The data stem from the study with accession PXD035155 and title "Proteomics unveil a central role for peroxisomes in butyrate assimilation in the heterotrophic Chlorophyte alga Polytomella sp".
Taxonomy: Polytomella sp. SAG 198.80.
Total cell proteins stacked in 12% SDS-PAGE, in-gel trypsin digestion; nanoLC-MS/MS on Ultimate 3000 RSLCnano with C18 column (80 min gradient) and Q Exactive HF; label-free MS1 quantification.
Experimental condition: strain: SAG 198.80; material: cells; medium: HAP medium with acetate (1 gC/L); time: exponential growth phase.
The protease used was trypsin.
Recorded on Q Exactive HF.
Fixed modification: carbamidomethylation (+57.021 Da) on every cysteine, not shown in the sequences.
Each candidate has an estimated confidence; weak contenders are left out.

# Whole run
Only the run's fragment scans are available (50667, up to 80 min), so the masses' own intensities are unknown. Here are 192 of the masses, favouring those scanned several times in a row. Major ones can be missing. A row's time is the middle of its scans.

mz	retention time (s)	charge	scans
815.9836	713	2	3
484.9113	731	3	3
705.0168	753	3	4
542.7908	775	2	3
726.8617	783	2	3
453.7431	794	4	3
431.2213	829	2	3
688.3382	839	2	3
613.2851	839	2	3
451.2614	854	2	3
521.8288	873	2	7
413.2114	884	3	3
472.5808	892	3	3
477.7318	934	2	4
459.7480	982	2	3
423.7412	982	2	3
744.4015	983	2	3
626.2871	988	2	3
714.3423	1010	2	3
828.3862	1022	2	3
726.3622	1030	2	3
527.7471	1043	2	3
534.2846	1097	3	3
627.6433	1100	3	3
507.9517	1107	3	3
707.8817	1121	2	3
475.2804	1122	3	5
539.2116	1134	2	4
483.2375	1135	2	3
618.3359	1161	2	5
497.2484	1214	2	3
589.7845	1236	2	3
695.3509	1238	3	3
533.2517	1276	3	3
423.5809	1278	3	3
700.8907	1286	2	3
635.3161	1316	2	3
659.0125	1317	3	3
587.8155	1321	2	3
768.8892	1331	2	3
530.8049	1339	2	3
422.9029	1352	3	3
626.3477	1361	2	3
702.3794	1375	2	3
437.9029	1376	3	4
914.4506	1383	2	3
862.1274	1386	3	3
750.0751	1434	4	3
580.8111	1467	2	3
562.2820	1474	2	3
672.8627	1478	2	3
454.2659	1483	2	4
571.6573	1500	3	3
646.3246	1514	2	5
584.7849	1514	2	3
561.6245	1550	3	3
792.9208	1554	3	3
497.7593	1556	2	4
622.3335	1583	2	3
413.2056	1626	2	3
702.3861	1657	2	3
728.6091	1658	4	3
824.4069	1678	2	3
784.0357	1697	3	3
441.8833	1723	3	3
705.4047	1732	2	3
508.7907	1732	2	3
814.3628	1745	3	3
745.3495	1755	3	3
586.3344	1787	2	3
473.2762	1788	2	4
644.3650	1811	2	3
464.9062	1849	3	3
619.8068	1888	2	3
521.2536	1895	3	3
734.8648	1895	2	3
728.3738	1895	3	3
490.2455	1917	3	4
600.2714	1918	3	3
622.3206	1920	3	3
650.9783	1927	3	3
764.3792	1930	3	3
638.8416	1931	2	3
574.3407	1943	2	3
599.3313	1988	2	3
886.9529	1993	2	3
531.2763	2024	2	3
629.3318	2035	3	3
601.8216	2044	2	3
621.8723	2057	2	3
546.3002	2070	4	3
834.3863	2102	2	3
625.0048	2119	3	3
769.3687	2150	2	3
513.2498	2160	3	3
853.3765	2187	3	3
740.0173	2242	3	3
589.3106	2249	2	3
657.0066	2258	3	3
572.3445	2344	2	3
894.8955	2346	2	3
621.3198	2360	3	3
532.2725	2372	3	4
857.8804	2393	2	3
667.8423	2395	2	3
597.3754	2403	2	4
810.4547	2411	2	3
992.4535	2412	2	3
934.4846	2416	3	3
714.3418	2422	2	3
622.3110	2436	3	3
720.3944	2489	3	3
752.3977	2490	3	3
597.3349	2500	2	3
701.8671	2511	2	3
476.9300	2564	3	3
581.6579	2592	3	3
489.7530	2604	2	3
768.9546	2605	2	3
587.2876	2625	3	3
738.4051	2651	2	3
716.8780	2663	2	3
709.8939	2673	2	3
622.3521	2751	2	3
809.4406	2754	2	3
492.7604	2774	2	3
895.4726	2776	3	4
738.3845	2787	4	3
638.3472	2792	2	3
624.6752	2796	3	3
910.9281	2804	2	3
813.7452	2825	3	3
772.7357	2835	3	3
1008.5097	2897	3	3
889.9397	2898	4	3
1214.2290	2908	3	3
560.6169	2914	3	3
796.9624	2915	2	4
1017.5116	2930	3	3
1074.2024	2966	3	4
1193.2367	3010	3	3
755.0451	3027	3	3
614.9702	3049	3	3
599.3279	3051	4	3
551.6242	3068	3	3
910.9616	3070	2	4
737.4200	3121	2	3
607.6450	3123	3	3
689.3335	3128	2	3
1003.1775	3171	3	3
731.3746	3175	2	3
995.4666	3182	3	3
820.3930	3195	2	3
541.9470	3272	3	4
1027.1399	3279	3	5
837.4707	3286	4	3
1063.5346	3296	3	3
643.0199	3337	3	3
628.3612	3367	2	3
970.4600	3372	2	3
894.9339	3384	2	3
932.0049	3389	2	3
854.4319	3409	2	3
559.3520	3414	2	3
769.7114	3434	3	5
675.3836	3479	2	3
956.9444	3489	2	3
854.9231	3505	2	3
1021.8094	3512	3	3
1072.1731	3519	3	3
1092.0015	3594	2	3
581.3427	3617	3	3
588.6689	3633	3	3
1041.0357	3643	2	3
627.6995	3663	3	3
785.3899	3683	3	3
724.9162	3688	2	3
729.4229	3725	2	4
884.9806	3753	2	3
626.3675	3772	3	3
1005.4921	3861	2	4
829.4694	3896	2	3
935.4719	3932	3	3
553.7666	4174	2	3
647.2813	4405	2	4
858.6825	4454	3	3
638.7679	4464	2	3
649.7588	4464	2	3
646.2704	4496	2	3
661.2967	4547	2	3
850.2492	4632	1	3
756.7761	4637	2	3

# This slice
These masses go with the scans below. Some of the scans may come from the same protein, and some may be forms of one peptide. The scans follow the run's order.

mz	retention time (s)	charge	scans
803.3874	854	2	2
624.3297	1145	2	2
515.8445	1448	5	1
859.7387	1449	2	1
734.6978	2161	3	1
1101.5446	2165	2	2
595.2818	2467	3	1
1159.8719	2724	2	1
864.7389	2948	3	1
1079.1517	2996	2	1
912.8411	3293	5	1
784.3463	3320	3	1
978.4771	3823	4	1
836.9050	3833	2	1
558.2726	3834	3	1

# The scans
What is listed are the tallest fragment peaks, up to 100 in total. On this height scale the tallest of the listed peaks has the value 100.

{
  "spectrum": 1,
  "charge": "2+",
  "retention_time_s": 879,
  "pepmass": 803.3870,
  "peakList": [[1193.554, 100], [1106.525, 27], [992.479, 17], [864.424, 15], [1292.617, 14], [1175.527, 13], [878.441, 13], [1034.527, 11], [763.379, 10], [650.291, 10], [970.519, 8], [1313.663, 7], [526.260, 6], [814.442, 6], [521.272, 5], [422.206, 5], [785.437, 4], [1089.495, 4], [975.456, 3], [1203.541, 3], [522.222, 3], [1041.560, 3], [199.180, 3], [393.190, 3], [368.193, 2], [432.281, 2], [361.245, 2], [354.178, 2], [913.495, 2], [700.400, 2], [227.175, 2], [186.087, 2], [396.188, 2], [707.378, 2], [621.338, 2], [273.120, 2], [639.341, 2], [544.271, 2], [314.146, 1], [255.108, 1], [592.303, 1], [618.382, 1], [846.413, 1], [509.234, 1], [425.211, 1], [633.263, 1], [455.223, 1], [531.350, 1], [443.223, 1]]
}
Ions assigned: 393.190 = y3, 650.291 = y5, 763.379 = y6, 864.424 = y7, 992.479 = y8, 1106.525 = y9, 1193.554 = y10, 1292.617 = y11, 314.146 = b4, 633.263 = y5-NH3, 846.413 = y7-H2O, 975.456 = y8-NH3, 1089.495 = y9-NH3, 1175.527 = y10-H2O, 396.188 = b5-NH3, 186.087 = internal-AN
Candidate sequences:
#1 GAANVSNQTIQESMR - 0.99

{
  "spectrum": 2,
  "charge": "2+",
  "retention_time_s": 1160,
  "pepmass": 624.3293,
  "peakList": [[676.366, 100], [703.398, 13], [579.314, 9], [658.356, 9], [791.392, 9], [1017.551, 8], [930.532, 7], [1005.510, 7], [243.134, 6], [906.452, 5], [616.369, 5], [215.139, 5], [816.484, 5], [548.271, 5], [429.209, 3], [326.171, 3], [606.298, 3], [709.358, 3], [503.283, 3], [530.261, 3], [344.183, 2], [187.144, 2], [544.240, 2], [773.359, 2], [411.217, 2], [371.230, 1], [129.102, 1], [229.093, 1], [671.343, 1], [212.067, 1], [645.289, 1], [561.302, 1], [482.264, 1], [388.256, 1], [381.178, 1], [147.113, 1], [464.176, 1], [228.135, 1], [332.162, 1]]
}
Ions assigned: 147.113 = y1, 482.264 = y4, 579.314 = y5, 676.366 = y6, 791.392 = y7, 243.134 = b2, 344.183 = b3, 129.102 = y1-H2O, 561.302 = y5-H2O, 658.356 = y6-H2O, 326.171 = b3-H2O, 215.139 = a2, 332.162 = internal-PAY, 381.178 = internal-DPPA, 429.209 = internal-PPAY, 530.261 = internal-PPAYT
Candidate sequences:
#1 IETIDPPAYTK - 0.99

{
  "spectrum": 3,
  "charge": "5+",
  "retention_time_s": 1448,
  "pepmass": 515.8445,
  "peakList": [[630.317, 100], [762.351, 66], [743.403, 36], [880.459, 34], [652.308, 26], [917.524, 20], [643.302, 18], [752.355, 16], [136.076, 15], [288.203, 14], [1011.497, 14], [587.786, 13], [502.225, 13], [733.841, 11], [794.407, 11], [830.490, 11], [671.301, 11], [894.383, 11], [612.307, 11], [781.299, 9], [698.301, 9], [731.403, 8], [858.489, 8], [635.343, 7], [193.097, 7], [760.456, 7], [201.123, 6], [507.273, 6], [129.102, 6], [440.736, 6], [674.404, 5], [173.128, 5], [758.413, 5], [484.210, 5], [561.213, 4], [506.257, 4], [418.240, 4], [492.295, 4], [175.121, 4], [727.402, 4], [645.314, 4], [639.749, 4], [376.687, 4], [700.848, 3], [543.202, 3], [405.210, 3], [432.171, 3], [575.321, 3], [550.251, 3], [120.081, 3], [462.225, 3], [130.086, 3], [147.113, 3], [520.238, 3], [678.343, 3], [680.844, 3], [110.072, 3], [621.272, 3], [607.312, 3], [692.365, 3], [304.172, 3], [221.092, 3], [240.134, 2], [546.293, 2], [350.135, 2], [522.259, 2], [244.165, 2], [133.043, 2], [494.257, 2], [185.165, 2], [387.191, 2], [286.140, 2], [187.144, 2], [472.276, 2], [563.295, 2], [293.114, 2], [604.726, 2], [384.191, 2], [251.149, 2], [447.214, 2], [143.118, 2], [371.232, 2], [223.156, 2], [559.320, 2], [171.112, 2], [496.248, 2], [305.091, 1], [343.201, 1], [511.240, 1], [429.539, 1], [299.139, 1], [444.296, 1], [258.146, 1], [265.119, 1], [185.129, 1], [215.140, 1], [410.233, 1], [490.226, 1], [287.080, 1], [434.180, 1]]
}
Ions assigned: 147.113 = y1, 418.240 = y3, 630.317 = y5, 743.403 = y6, 880.459 = y7, 440.736 = y7 2+, 1011.497 = y8, 506.257 = y8 2+, 587.786 = y9 2+, 652.308 = y10 2+, 733.841 = y11 2+, 762.351 = y12 2+, 371.232 = b3, 472.276 = b4, 635.343 = b5, 129.102 = y1-H2O, 130.086 = y1-NH3, 612.307 = y5-H2O, 643.302 = y10-H2O 2+, 143.118 = internal-IG-CO, 171.112 = internal-IG, 173.128 = internal-SI-CO, 193.097 = internal-GY-CO, 201.123 = internal-SI, 221.092 = internal-GY, 223.156 = internal-HI-CO, 240.134 = internal-KE-H2O, 251.149 = internal-HI, 258.146 = internal-KE, 265.119 = internal-TY, 287.080 = internal-CGS-H2O, 293.114 = internal-YE, 305.091 = internal-CGS, 350.135 = internal-GYE, 432.171 = internal-YMH, 522.259 = internal-KETY, 561.213 = internal-EYMH, 110.072 = immonium H, 133.043 = immonium C(cam), 136.076 = immonium Y
Candidate sequences:
#1 LKETYCGSIGYEYMHIPDRDK - 0.99

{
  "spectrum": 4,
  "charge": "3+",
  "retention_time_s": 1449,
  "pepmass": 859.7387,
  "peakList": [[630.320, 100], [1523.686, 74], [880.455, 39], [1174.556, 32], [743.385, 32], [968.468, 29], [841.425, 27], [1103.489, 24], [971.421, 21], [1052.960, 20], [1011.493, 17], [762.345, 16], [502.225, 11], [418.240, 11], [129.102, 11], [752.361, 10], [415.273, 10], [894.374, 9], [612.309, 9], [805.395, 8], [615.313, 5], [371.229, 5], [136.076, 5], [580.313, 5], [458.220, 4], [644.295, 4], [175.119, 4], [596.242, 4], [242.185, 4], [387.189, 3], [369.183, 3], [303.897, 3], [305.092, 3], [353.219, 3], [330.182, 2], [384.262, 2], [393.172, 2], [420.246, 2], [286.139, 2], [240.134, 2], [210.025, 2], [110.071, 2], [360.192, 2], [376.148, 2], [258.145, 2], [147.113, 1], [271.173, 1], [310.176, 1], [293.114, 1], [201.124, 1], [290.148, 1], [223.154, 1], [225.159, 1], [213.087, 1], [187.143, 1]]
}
Ions assigned: 147.113 = y1, 418.240 = y3, 630.320 = y5, 880.455 = y7, 1011.493 = y8, 1174.556 = y9, 1523.686 = y12, 762.345 = y12 2+, 242.185 = b2, 371.229 = b3, 129.102 = y1-H2O, 612.309 = y5-H2O, 225.159 = b2-NH3, 353.219 = b3-H2O, 201.124 = internal-SI, 213.087 = internal-PD, 240.134 = internal-KE-H2O, 258.145 = internal-KE, 293.114 = internal-YE, 305.092 = internal-CGS, 369.183 = internal-PDR, 110.071 = immonium H, 136.076 = immonium Y
Candidate sequences:
#1 LKETYCGSIGYEYMHIPDRDK via the M+2 peak - 0.90

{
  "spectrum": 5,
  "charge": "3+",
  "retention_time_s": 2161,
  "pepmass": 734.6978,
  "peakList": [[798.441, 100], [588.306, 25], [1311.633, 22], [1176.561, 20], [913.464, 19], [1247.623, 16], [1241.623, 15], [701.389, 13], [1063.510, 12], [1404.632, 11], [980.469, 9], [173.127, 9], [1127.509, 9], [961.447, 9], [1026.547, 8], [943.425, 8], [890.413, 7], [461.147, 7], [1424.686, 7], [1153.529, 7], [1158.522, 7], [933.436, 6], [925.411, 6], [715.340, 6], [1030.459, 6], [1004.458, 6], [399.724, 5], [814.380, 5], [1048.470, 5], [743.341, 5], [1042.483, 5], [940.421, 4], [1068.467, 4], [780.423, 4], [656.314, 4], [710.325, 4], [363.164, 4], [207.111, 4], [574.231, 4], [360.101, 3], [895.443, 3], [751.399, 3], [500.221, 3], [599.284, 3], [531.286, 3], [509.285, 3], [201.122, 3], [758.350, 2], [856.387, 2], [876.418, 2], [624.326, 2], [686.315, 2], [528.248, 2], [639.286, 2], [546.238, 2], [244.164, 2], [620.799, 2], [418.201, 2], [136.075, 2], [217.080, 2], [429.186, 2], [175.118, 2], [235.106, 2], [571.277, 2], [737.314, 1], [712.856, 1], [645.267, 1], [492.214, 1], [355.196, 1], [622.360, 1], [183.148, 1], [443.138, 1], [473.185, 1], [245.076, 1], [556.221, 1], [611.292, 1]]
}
Ions assigned: 175.118 = y1, 418.201 = y3, 531.286 = y4, 588.306 = y5, 701.389 = y6, 798.441 = y7, 399.724 = y7 2+, 913.464 = y8, 1026.547 = y9, 235.106 = b2, 363.164 = b3, 743.341 = b7, 890.413 = b8, 961.447 = b9, 1048.470 = b10, 1404.632 = b13, 571.277 = y5-NH3, 780.423 = y7-H2O, 1030.459 = b10-H2O, 1158.522 = b11-H2O, 207.111 = a2, 429.186 = internal-SGHF, 624.326 = internal-PLGLQD, 136.075 = immonium Y
Candidate sequences:
#1 AYQVSGHFASQLDPLGLQDR - 0.99

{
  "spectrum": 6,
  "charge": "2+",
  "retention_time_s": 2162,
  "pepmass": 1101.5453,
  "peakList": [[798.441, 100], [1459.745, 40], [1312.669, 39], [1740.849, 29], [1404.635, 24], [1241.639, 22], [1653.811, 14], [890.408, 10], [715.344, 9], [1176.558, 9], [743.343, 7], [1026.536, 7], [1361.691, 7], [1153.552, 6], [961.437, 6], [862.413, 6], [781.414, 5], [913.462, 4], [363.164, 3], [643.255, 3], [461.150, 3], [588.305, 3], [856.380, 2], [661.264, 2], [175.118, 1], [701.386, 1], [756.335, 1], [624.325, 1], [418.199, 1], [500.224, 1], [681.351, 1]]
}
The same neutral mass as scan 5, at another charge and at about the same time. Recurring here: that scan's b13, y1, y3, y5, y6, y7, y8 and y9.
Ions assigned: 175.118 = y1, 418.199 = y3, 588.305 = y5, 701.386 = y6, 798.441 = y7, 913.462 = y8, 1026.536 = y9, 1241.639 = y11, 1312.669 = y12, 1459.745 = y13, 1653.811 = y15, 1740.849 = y16, 363.164 = b3, 743.343 = b7, 890.408 = b8, 961.437 = b9, 1404.635 = b13, 781.414 = y7-NH3, 862.413 = y16-NH3 2+, 715.344 = a7, 624.325 = internal-PLGLQD
Candidate sequences:
#1 AYQVSGHFASQLDPLGLQDR - 0.99

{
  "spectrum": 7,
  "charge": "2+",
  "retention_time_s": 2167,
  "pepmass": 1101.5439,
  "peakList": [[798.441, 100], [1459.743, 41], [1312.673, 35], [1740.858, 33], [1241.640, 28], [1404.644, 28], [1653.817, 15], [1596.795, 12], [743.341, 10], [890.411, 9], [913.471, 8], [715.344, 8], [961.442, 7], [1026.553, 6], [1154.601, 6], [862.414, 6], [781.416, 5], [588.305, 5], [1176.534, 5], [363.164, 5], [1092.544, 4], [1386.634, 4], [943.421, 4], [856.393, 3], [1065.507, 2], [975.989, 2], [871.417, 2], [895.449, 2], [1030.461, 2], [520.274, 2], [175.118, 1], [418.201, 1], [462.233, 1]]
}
Same neutral mass as scan 5, at another charge and at about the same time. The peaks in common include that scan's b9, b13, y1, y3, y5, y7, y8 and y9.
Ions assigned: 175.118 = y1, 418.201 = y3, 588.305 = y5, 798.441 = y7, 913.471 = y8, 1026.553 = y9, 1154.601 = y10, 1241.640 = y11, 1312.673 = y12, 1459.743 = y13, 1596.795 = y14, 1653.817 = y15, 1740.858 = y16, 363.164 = b3, 462.233 = b4, 743.341 = b7, 890.411 = b8, 961.442 = b9, 1176.534 = b11, 1404.644 = b13, 781.416 = y7-NH3, 895.449 = y8-H2O, 862.414 = y16-NH3 2+, 1030.461 = b10-H2O, 1386.634 = b13-H2O, 715.344 = a7, 1092.544 = parent-H2O 2+
Candidate sequences:
#1 AYQVSGHFASQLDPLGLQDR - 0.99

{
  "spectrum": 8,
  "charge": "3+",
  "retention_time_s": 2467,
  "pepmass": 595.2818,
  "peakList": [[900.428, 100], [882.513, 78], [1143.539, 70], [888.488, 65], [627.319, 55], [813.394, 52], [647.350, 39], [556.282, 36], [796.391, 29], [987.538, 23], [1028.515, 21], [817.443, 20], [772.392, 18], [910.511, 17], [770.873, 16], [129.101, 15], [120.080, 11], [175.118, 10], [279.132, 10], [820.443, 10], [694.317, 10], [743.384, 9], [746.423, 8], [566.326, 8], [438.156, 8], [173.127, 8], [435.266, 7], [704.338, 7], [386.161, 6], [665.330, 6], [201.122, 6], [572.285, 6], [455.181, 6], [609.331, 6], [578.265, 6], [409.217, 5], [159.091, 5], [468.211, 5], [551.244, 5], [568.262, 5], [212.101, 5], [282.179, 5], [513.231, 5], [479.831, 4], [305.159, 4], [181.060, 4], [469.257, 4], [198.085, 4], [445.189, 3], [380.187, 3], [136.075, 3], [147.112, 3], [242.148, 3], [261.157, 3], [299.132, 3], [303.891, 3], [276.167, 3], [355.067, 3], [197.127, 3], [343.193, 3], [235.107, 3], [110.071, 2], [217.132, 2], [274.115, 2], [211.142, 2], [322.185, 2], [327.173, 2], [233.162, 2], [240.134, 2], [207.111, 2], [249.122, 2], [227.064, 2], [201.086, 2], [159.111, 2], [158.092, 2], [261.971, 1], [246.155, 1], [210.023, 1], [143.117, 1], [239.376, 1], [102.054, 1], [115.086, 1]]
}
Ions assigned: 175.118 = y1, 322.185 = y2, 469.257 = y3, 556.282 = y4, 627.319 = y5, 813.394 = y6, 900.428 = y7, 1028.515 = y8, 1143.539 = y9, 572.285 = y9 2+, 665.330 = y11 2+, 770.873 = y13 2+, 455.181 = b4, 158.092 = y1-NH3, 305.159 = y2-NH3, 227.064 = b2-NH3, 438.156 = b4-NH3, 207.111 = internal-SF-CO, 212.101 = internal-PN, 235.107 = internal-SF, 274.115 = internal-SW, 299.132 = internal-PNS, 343.193 = internal-VDK, 120.080 = immonium F, 159.091 = immonium W
Candidate sequences:
#1 QDPNSVDKSWASFFR - 0.99

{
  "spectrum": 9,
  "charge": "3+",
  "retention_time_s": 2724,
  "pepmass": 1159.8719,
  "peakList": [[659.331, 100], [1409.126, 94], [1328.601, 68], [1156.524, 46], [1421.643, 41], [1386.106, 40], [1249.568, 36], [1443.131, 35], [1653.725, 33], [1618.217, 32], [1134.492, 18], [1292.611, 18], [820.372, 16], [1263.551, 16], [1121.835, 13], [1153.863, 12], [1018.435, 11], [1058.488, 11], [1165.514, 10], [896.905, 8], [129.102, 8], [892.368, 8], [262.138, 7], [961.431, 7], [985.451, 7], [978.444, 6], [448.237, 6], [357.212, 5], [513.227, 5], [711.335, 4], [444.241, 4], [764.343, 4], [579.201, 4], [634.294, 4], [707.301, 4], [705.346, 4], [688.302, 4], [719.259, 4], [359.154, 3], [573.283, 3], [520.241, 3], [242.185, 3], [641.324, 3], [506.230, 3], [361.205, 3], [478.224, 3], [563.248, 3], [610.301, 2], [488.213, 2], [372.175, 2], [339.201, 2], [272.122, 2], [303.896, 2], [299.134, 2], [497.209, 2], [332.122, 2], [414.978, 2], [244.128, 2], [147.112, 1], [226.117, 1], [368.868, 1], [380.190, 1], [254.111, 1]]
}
Ions assigned: 147.112 = y1, 262.138 = y2, 361.205 = y3, 448.237 = y4, 659.331 = y6, 1292.611 = y11, 1421.643 = y12, 711.335 = y12 2+, 896.905 = y15 2+, 961.431 = y16 2+, 1156.524 = y19 2+, 1249.568 = y21 2+, 1328.601 = y23 2+, 1386.106 = y24 2+, 1443.131 = y25 2+, 242.185 = b2, 357.212 = b3, 444.241 = b4, 705.346 = b6, 820.372 = b7, 978.444 = b9, 1409.126 = b24 2+, 129.102 = y1-H2O, 244.128 = y2-H2O, 641.324 = y6-H2O, 339.201 = b3-H2O, 299.134 = internal-PNS, 372.175 = internal-LEE, 478.224 = internal-KDSF, 513.227 = internal-PNSVD, 563.248 = internal-YRQD
Candidate sequences:
#1 LKDSFNDGTSVNYLEELEEAYRQDPNSVDK via the M+2 peak - 0.99

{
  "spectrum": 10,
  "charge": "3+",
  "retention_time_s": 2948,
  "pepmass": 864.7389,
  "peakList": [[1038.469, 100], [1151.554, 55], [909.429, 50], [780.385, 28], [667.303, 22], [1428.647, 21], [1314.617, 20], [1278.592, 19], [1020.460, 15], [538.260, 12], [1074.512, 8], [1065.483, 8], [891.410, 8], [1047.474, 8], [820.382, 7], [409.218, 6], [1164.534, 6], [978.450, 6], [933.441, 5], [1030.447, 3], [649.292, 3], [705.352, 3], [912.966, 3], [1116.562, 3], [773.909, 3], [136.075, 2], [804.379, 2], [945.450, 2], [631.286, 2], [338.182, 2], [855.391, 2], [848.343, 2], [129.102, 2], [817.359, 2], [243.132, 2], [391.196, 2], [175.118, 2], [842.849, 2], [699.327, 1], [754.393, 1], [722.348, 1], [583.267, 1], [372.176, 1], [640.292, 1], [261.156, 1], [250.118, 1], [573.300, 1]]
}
Ions assigned: 175.118 = y1, 338.182 = y2, 409.218 = y3, 538.260 = y4, 667.303 = y5, 780.385 = y6, 909.429 = y7, 1038.469 = y8, 1151.554 = y9, 1314.617 = y10, 1428.647 = y11, 705.352 = b6, 820.382 = b7, 978.450 = b9, 1065.483 = b10, 1278.592 = b12, 649.292 = y5-H2O, 891.410 = y7-H2O, 1020.460 = y8-H2O, 573.300 = b5-H2O, 1047.474 = b10-H2O, 631.286 = b12-NH3 2+, 243.132 = internal-LE, 372.176 = internal-LEE, 391.196 = internal-NYL, 136.075 = immonium Y
Candidate sequences:
#1 LKDSFNDGTSVNYLEELEEAYR - 0.98

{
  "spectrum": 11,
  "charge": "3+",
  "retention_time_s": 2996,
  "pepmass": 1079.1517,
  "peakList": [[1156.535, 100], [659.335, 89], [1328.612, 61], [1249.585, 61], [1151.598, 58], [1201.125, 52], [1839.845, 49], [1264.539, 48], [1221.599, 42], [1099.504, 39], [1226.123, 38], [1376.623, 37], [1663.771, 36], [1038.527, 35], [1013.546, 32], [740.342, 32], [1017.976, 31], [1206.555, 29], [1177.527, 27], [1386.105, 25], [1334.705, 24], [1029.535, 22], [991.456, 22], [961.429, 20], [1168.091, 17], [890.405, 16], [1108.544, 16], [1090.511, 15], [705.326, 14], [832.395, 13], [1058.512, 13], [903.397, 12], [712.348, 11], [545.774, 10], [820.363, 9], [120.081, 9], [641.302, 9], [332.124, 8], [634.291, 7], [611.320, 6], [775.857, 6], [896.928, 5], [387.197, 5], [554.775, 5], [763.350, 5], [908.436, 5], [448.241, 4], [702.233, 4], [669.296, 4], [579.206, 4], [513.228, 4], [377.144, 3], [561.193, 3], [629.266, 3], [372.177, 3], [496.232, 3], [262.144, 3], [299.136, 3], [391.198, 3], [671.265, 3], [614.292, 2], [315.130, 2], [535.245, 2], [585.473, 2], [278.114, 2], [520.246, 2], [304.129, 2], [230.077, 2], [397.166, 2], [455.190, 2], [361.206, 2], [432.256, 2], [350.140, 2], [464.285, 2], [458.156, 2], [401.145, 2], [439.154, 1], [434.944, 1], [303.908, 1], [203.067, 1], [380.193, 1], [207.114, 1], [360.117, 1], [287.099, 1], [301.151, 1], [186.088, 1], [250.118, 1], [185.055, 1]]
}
Ions assigned: 262.144 = y2, 361.206 = y3, 448.241 = y4, 659.335 = y6, 1058.512 = y9, 1221.599 = y10, 775.857 = y13 2+, 1663.771 = y14, 832.395 = y14 2+, 896.928 = y15 2+, 961.429 = y16 2+, 1017.976 = y17 2+, 1099.504 = y18 2+, 1156.535 = y19 2+, 1249.585 = y21 2+, 1328.612 = y23 2+, 203.067 = b2, 350.140 = b3, 579.206 = b5, 1090.511 = y18-H2O 2+, 185.055 = b2-H2O, 332.124 = b3-H2O, 561.193 = b5-H2O, 230.077 = internal-ND, 250.118 = internal-NY-CO, 278.114 = internal-NY, 287.099 = internal-NDG, 299.136 = internal-PNS, 301.151 = internal-SVN, 372.177 = internal-LEE, 377.144 = internal-FND, 391.198 = internal-NYL, 455.190 = internal-QDPN, 513.228 = internal-PNSVD, 120.081 = immonium F
Candidate sequences:
#1 DSFNDGTSVNYLEELEEAYRQDPNSVDK via the M+1 peak - 0.99

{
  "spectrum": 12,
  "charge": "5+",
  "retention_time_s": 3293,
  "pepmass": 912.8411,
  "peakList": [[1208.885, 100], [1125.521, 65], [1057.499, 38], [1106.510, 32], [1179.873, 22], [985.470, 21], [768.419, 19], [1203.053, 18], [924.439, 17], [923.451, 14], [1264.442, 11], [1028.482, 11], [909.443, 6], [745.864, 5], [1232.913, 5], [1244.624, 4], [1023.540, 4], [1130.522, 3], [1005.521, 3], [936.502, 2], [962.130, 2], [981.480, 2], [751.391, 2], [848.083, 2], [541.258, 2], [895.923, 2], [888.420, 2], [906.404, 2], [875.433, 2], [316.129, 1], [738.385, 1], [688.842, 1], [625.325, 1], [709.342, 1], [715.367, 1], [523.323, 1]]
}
Ions assigned: 688.842 = y12 2+, 745.864 = y13 2+, 895.923 = y15 2+, 924.439 = y16 2+, 923.451 = y23 3+, 985.470 = y25 3+, 1028.482 = y26 3+, 1057.499 = y27 3+, 1106.510 = y28 3+, 1125.521 = y29 3+, 1179.873 = y30 3+, 1208.885 = y31 3+, 768.419 = b7, 936.502 = b9, 1023.540 = b10, 962.130 = b26 3+, 751.391 = b7-NH3, 1005.521 = b10-H2O, 541.258 = internal-PSELN
Candidate sequences:
#1 KVPSELNPASYGFSEADLDREFFIGNWNQSGFLEEGRPTR - 0.90

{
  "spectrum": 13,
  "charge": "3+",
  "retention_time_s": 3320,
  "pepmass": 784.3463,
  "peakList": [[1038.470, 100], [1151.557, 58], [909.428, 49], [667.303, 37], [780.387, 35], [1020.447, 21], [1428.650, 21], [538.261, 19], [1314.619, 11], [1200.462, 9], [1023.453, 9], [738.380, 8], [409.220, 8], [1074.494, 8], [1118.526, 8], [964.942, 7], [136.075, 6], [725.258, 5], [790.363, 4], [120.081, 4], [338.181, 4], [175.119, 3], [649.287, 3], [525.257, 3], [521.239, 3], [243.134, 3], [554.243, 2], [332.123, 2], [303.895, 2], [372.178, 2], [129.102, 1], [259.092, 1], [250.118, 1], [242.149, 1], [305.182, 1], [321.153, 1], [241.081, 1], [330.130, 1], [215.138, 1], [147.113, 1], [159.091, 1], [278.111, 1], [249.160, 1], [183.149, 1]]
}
Against scan 10, the neutral mass is about 241.18 Da lighter. Shared peaks include that scan's y4, y5, y6, y7, y8, y9, y10 and y11.
Ions assigned: 175.119 = y1, 338.181 = y2, 409.220 = y3, 538.261 = y4, 667.303 = y5, 780.387 = y6, 909.428 = y7, 1038.470 = y8, 1151.557 = y9, 1314.619 = y10, 1428.650 = y11, 321.153 = y2-NH3, 521.239 = y4-NH3, 649.287 = y5-H2O, 332.123 = b3-H2O, 215.138 = internal-LE-CO, 241.081 = internal-EE-H2O, 243.134 = internal-LE, 250.118 = internal-NY-CO, 259.092 = internal-EE, 278.111 = internal-NY, 330.130 = internal-EEA, 372.178 = internal-LEE, 120.081 = immonium F, 136.075 = immonium Y
Candidate sequences:
#1 DSFNDGTSVNYLEELEEAYR - 0.99

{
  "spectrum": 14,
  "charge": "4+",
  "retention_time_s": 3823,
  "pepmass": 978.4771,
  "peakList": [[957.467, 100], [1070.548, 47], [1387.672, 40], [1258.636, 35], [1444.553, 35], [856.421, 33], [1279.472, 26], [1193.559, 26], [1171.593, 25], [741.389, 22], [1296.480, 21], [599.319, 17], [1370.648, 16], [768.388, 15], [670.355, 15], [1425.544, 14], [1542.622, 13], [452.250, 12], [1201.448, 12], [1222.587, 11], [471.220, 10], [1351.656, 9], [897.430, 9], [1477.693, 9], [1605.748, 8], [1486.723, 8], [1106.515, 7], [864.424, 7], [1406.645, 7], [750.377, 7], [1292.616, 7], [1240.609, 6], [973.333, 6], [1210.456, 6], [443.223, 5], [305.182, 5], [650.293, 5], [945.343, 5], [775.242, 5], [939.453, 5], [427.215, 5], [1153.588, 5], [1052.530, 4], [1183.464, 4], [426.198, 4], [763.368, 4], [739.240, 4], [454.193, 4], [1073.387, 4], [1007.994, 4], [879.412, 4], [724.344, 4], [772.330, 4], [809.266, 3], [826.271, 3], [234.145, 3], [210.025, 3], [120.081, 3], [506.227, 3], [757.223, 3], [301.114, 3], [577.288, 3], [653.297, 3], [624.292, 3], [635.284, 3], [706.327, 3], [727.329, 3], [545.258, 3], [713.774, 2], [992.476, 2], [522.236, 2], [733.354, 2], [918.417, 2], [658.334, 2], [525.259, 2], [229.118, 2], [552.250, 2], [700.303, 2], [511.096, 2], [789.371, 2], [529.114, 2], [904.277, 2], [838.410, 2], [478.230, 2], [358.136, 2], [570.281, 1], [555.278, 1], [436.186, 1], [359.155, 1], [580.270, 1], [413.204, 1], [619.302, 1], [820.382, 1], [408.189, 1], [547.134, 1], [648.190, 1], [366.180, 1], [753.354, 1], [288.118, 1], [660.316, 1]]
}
Relative to scan 1, this peptide measures about 2305.12 Da heavier. Shared peaks include that scan's y5, y6, y7, y8, y9, y10 and y11.
Ions assigned: 522.236 = y4, 650.293 = y5, 763.368 = y6, 864.424 = y7, 992.476 = y8, 1106.515 = y9, 1193.559 = y10, 1292.616 = y11, 1406.645 = y12, 1477.693 = y13, 1605.748 = y15, 1007.994 = y19 2+, 545.258 = b6, 658.334 = b7, 1240.609 = y24-H2O 2+, 120.081 = immonium F
Candidate sequences:
#1 GISSEAISEAYSAFQQGVAPALQGAANVSNQTIQESMR - 0.90

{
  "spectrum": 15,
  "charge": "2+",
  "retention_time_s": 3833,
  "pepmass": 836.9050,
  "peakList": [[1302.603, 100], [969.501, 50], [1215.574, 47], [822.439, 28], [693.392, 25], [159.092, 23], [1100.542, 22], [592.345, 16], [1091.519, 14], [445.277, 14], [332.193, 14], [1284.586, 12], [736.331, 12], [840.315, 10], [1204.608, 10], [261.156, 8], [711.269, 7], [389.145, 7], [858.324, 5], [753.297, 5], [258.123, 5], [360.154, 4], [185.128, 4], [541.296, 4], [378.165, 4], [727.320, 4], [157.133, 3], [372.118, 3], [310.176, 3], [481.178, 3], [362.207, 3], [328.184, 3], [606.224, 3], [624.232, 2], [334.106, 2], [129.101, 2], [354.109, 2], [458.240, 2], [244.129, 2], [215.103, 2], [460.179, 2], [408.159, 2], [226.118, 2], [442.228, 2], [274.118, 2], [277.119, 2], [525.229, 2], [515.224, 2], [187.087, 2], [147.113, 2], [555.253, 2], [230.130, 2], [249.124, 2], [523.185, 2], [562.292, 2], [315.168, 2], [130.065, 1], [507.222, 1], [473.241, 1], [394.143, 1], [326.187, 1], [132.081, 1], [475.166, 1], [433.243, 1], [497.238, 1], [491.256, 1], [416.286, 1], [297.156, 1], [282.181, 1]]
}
Ions assigned: 147.113 = y1, 261.156 = y2, 332.193 = y3, 445.277 = y4, 592.345 = y5, 693.392 = y6, 822.439 = y7, 969.501 = y8, 1100.542 = y9, 1215.574 = y10, 1302.603 = y11, 185.128 = b2, 458.240 = b4, 129.101 = y1-H2O, 244.129 = y2-NH3, 315.168 = y3-NH3, 1284.586 = y11-H2O, 736.331 = y12-NH3 2+, 555.253 = b5-H2O, 157.133 = a2, 230.130 = internal-AW-CO, 249.124 = internal-TF, 258.123 = internal-AW, 274.118 = internal-WS, 277.119 = internal-FE, 334.106 = internal-SDM, 360.154 = internal-FET-H2O, 362.207 = internal-TFL, 378.165 = internal-FET, 389.145 = internal-WSD, 394.143 = internal-DMF, 408.159 = internal-MFE, 433.243 = internal-TFLA, 460.179 = internal-AWSD, 481.178 = internal-SDMF, 523.185 = internal-DMFE, 159.092 = immonium W
Candidate sequences:
#1 IAWSDMFETFLANK - 0.99

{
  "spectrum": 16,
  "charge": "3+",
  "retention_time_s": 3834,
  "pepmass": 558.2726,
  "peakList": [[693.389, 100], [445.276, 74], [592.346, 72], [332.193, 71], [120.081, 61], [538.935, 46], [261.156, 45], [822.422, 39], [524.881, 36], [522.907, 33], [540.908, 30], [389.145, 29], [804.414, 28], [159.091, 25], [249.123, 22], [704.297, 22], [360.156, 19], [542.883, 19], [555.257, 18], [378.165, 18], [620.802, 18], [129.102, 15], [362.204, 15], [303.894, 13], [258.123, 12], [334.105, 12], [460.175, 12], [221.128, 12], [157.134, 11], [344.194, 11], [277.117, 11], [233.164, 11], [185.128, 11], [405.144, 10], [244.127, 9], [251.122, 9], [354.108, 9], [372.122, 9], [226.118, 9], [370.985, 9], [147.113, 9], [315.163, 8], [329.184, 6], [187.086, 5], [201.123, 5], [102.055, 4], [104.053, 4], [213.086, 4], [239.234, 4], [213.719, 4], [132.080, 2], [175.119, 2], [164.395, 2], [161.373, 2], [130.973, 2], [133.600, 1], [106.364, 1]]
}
Same neutral mass as scan 15, at another charge and at about the same time. Recurring here: scan 15's b2, y1, y2, y3, y4, y5, y6 and y7.
Ions assigned: 147.113 = y1, 261.156 = y2, 332.193 = y3, 445.276 = y4, 592.346 = y5, 693.389 = y6, 822.422 = y7, 185.128 = b2, 704.297 = b6, 129.102 = y1-H2O, 244.127 = y2-NH3, 315.163 = y3-NH3, 804.414 = y7-H2O, 555.257 = b5-H2O, 157.134 = a2, 221.128 = internal-TF-CO, 249.123 = internal-TF, 258.123 = internal-AW, 277.117 = internal-FE, 334.105 = internal-SDM, 344.194 = internal-TFL-H2O, 360.156 = internal-FET-H2O, 362.204 = internal-TFL, 378.165 = internal-FET, 389.145 = internal-WSD, 102.055 = immonium E, 104.053 = immonium M, 120.081 = immonium F, 159.091 = immonium W
Candidate sequences:
#1 IAWSDMFETFLANK - 0.99

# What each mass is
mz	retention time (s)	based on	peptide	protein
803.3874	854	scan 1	GAANVSNQTIQESMR	2-oxoglutarate dehydrogenase, mitochondrial (A0A7S0YTI5)
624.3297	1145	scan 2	IETIDPPAYTK	2-oxoglutarate dehydrogenase, mitochondrial (A0A7S0YTI5)
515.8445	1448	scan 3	LKETYCGSIGYEYMHIPDRDK	2-oxoglutarate dehydrogenase, mitochondrial (A0A7S0YTI5)
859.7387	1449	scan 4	LKETYCGSIGYEYMHIPDRDK via the M+2 peak	2-oxoglutarate dehydrogenase, mitochondrial (A0A7S0YTI5)
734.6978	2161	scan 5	AYQVSGHFASQLDPLGLQDR	2-oxoglutarate dehydrogenase, mitochondrial (A0A7S0YTI5)
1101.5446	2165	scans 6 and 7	AYQVSGHFASQLDPLGLQDR	2-oxoglutarate dehydrogenase, mitochondrial (A0A7S0YTI5)
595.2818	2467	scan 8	QDPNSVDKSWASFFR	2-oxoglutarate dehydrogenase, mitochondrial (A0A7S0YTI5)
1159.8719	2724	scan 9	LKDSFNDGTSVNYLEELEEAYRQDPNSVDK via the M+2 peak	2-oxoglutarate dehydrogenase, mitochondrial (A0A7S0YTI5)
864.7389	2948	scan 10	LKDSFNDGTSVNYLEELEEAYR	2-oxoglutarate dehydrogenase, mitochondrial (A0A7S0YTI5)
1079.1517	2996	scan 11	DSFNDGTSVNYLEELEEAYRQDPNSVDK via the M+1 peak	2-oxoglutarate dehydrogenase, mitochondrial (A0A7S0YTI5)
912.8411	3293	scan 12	KVPSELNPASYGFSEADLDREFFIGNWNQSGFLEEGRPTR	2-oxoglutarate dehydrogenase, mitochondrial (A0A7S0YTI5)
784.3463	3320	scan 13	DSFNDGTSVNYLEELEEAYR	2-oxoglutarate dehydrogenase, mitochondrial (A0A7S0YTI5)
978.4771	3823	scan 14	GISSEAISEAYSAFQQGVAPALQGAANVSNQTIQESMR	2-oxoglutarate dehydrogenase, mitochondrial (A0A7S0YTI5)
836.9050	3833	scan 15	IAWSDMFETFLANK	2-oxoglutarate dehydrogenase, mitochondrial (A0A7S0YTI5)
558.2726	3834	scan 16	IAWSDMFETFLANK	2-oxoglutarate dehydrogenase, mitochondrial (A0A7S0YTI5)

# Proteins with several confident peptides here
- Scans 1, 2, 3, 4, 5, 6, 7, 8, 9, 10, 11, 12, 13, 14, 15 and 16: 12 peptides of 2-oxoglutarate dehydrogenase, mitochondrial (PPAR00522_LOCUS21743, A0A7S0YTI5, Polytomella parva). These scans cover residues 40-76, 81-118, 125-184, 193-213, 221-231 and 241-254 of its 1027 residues.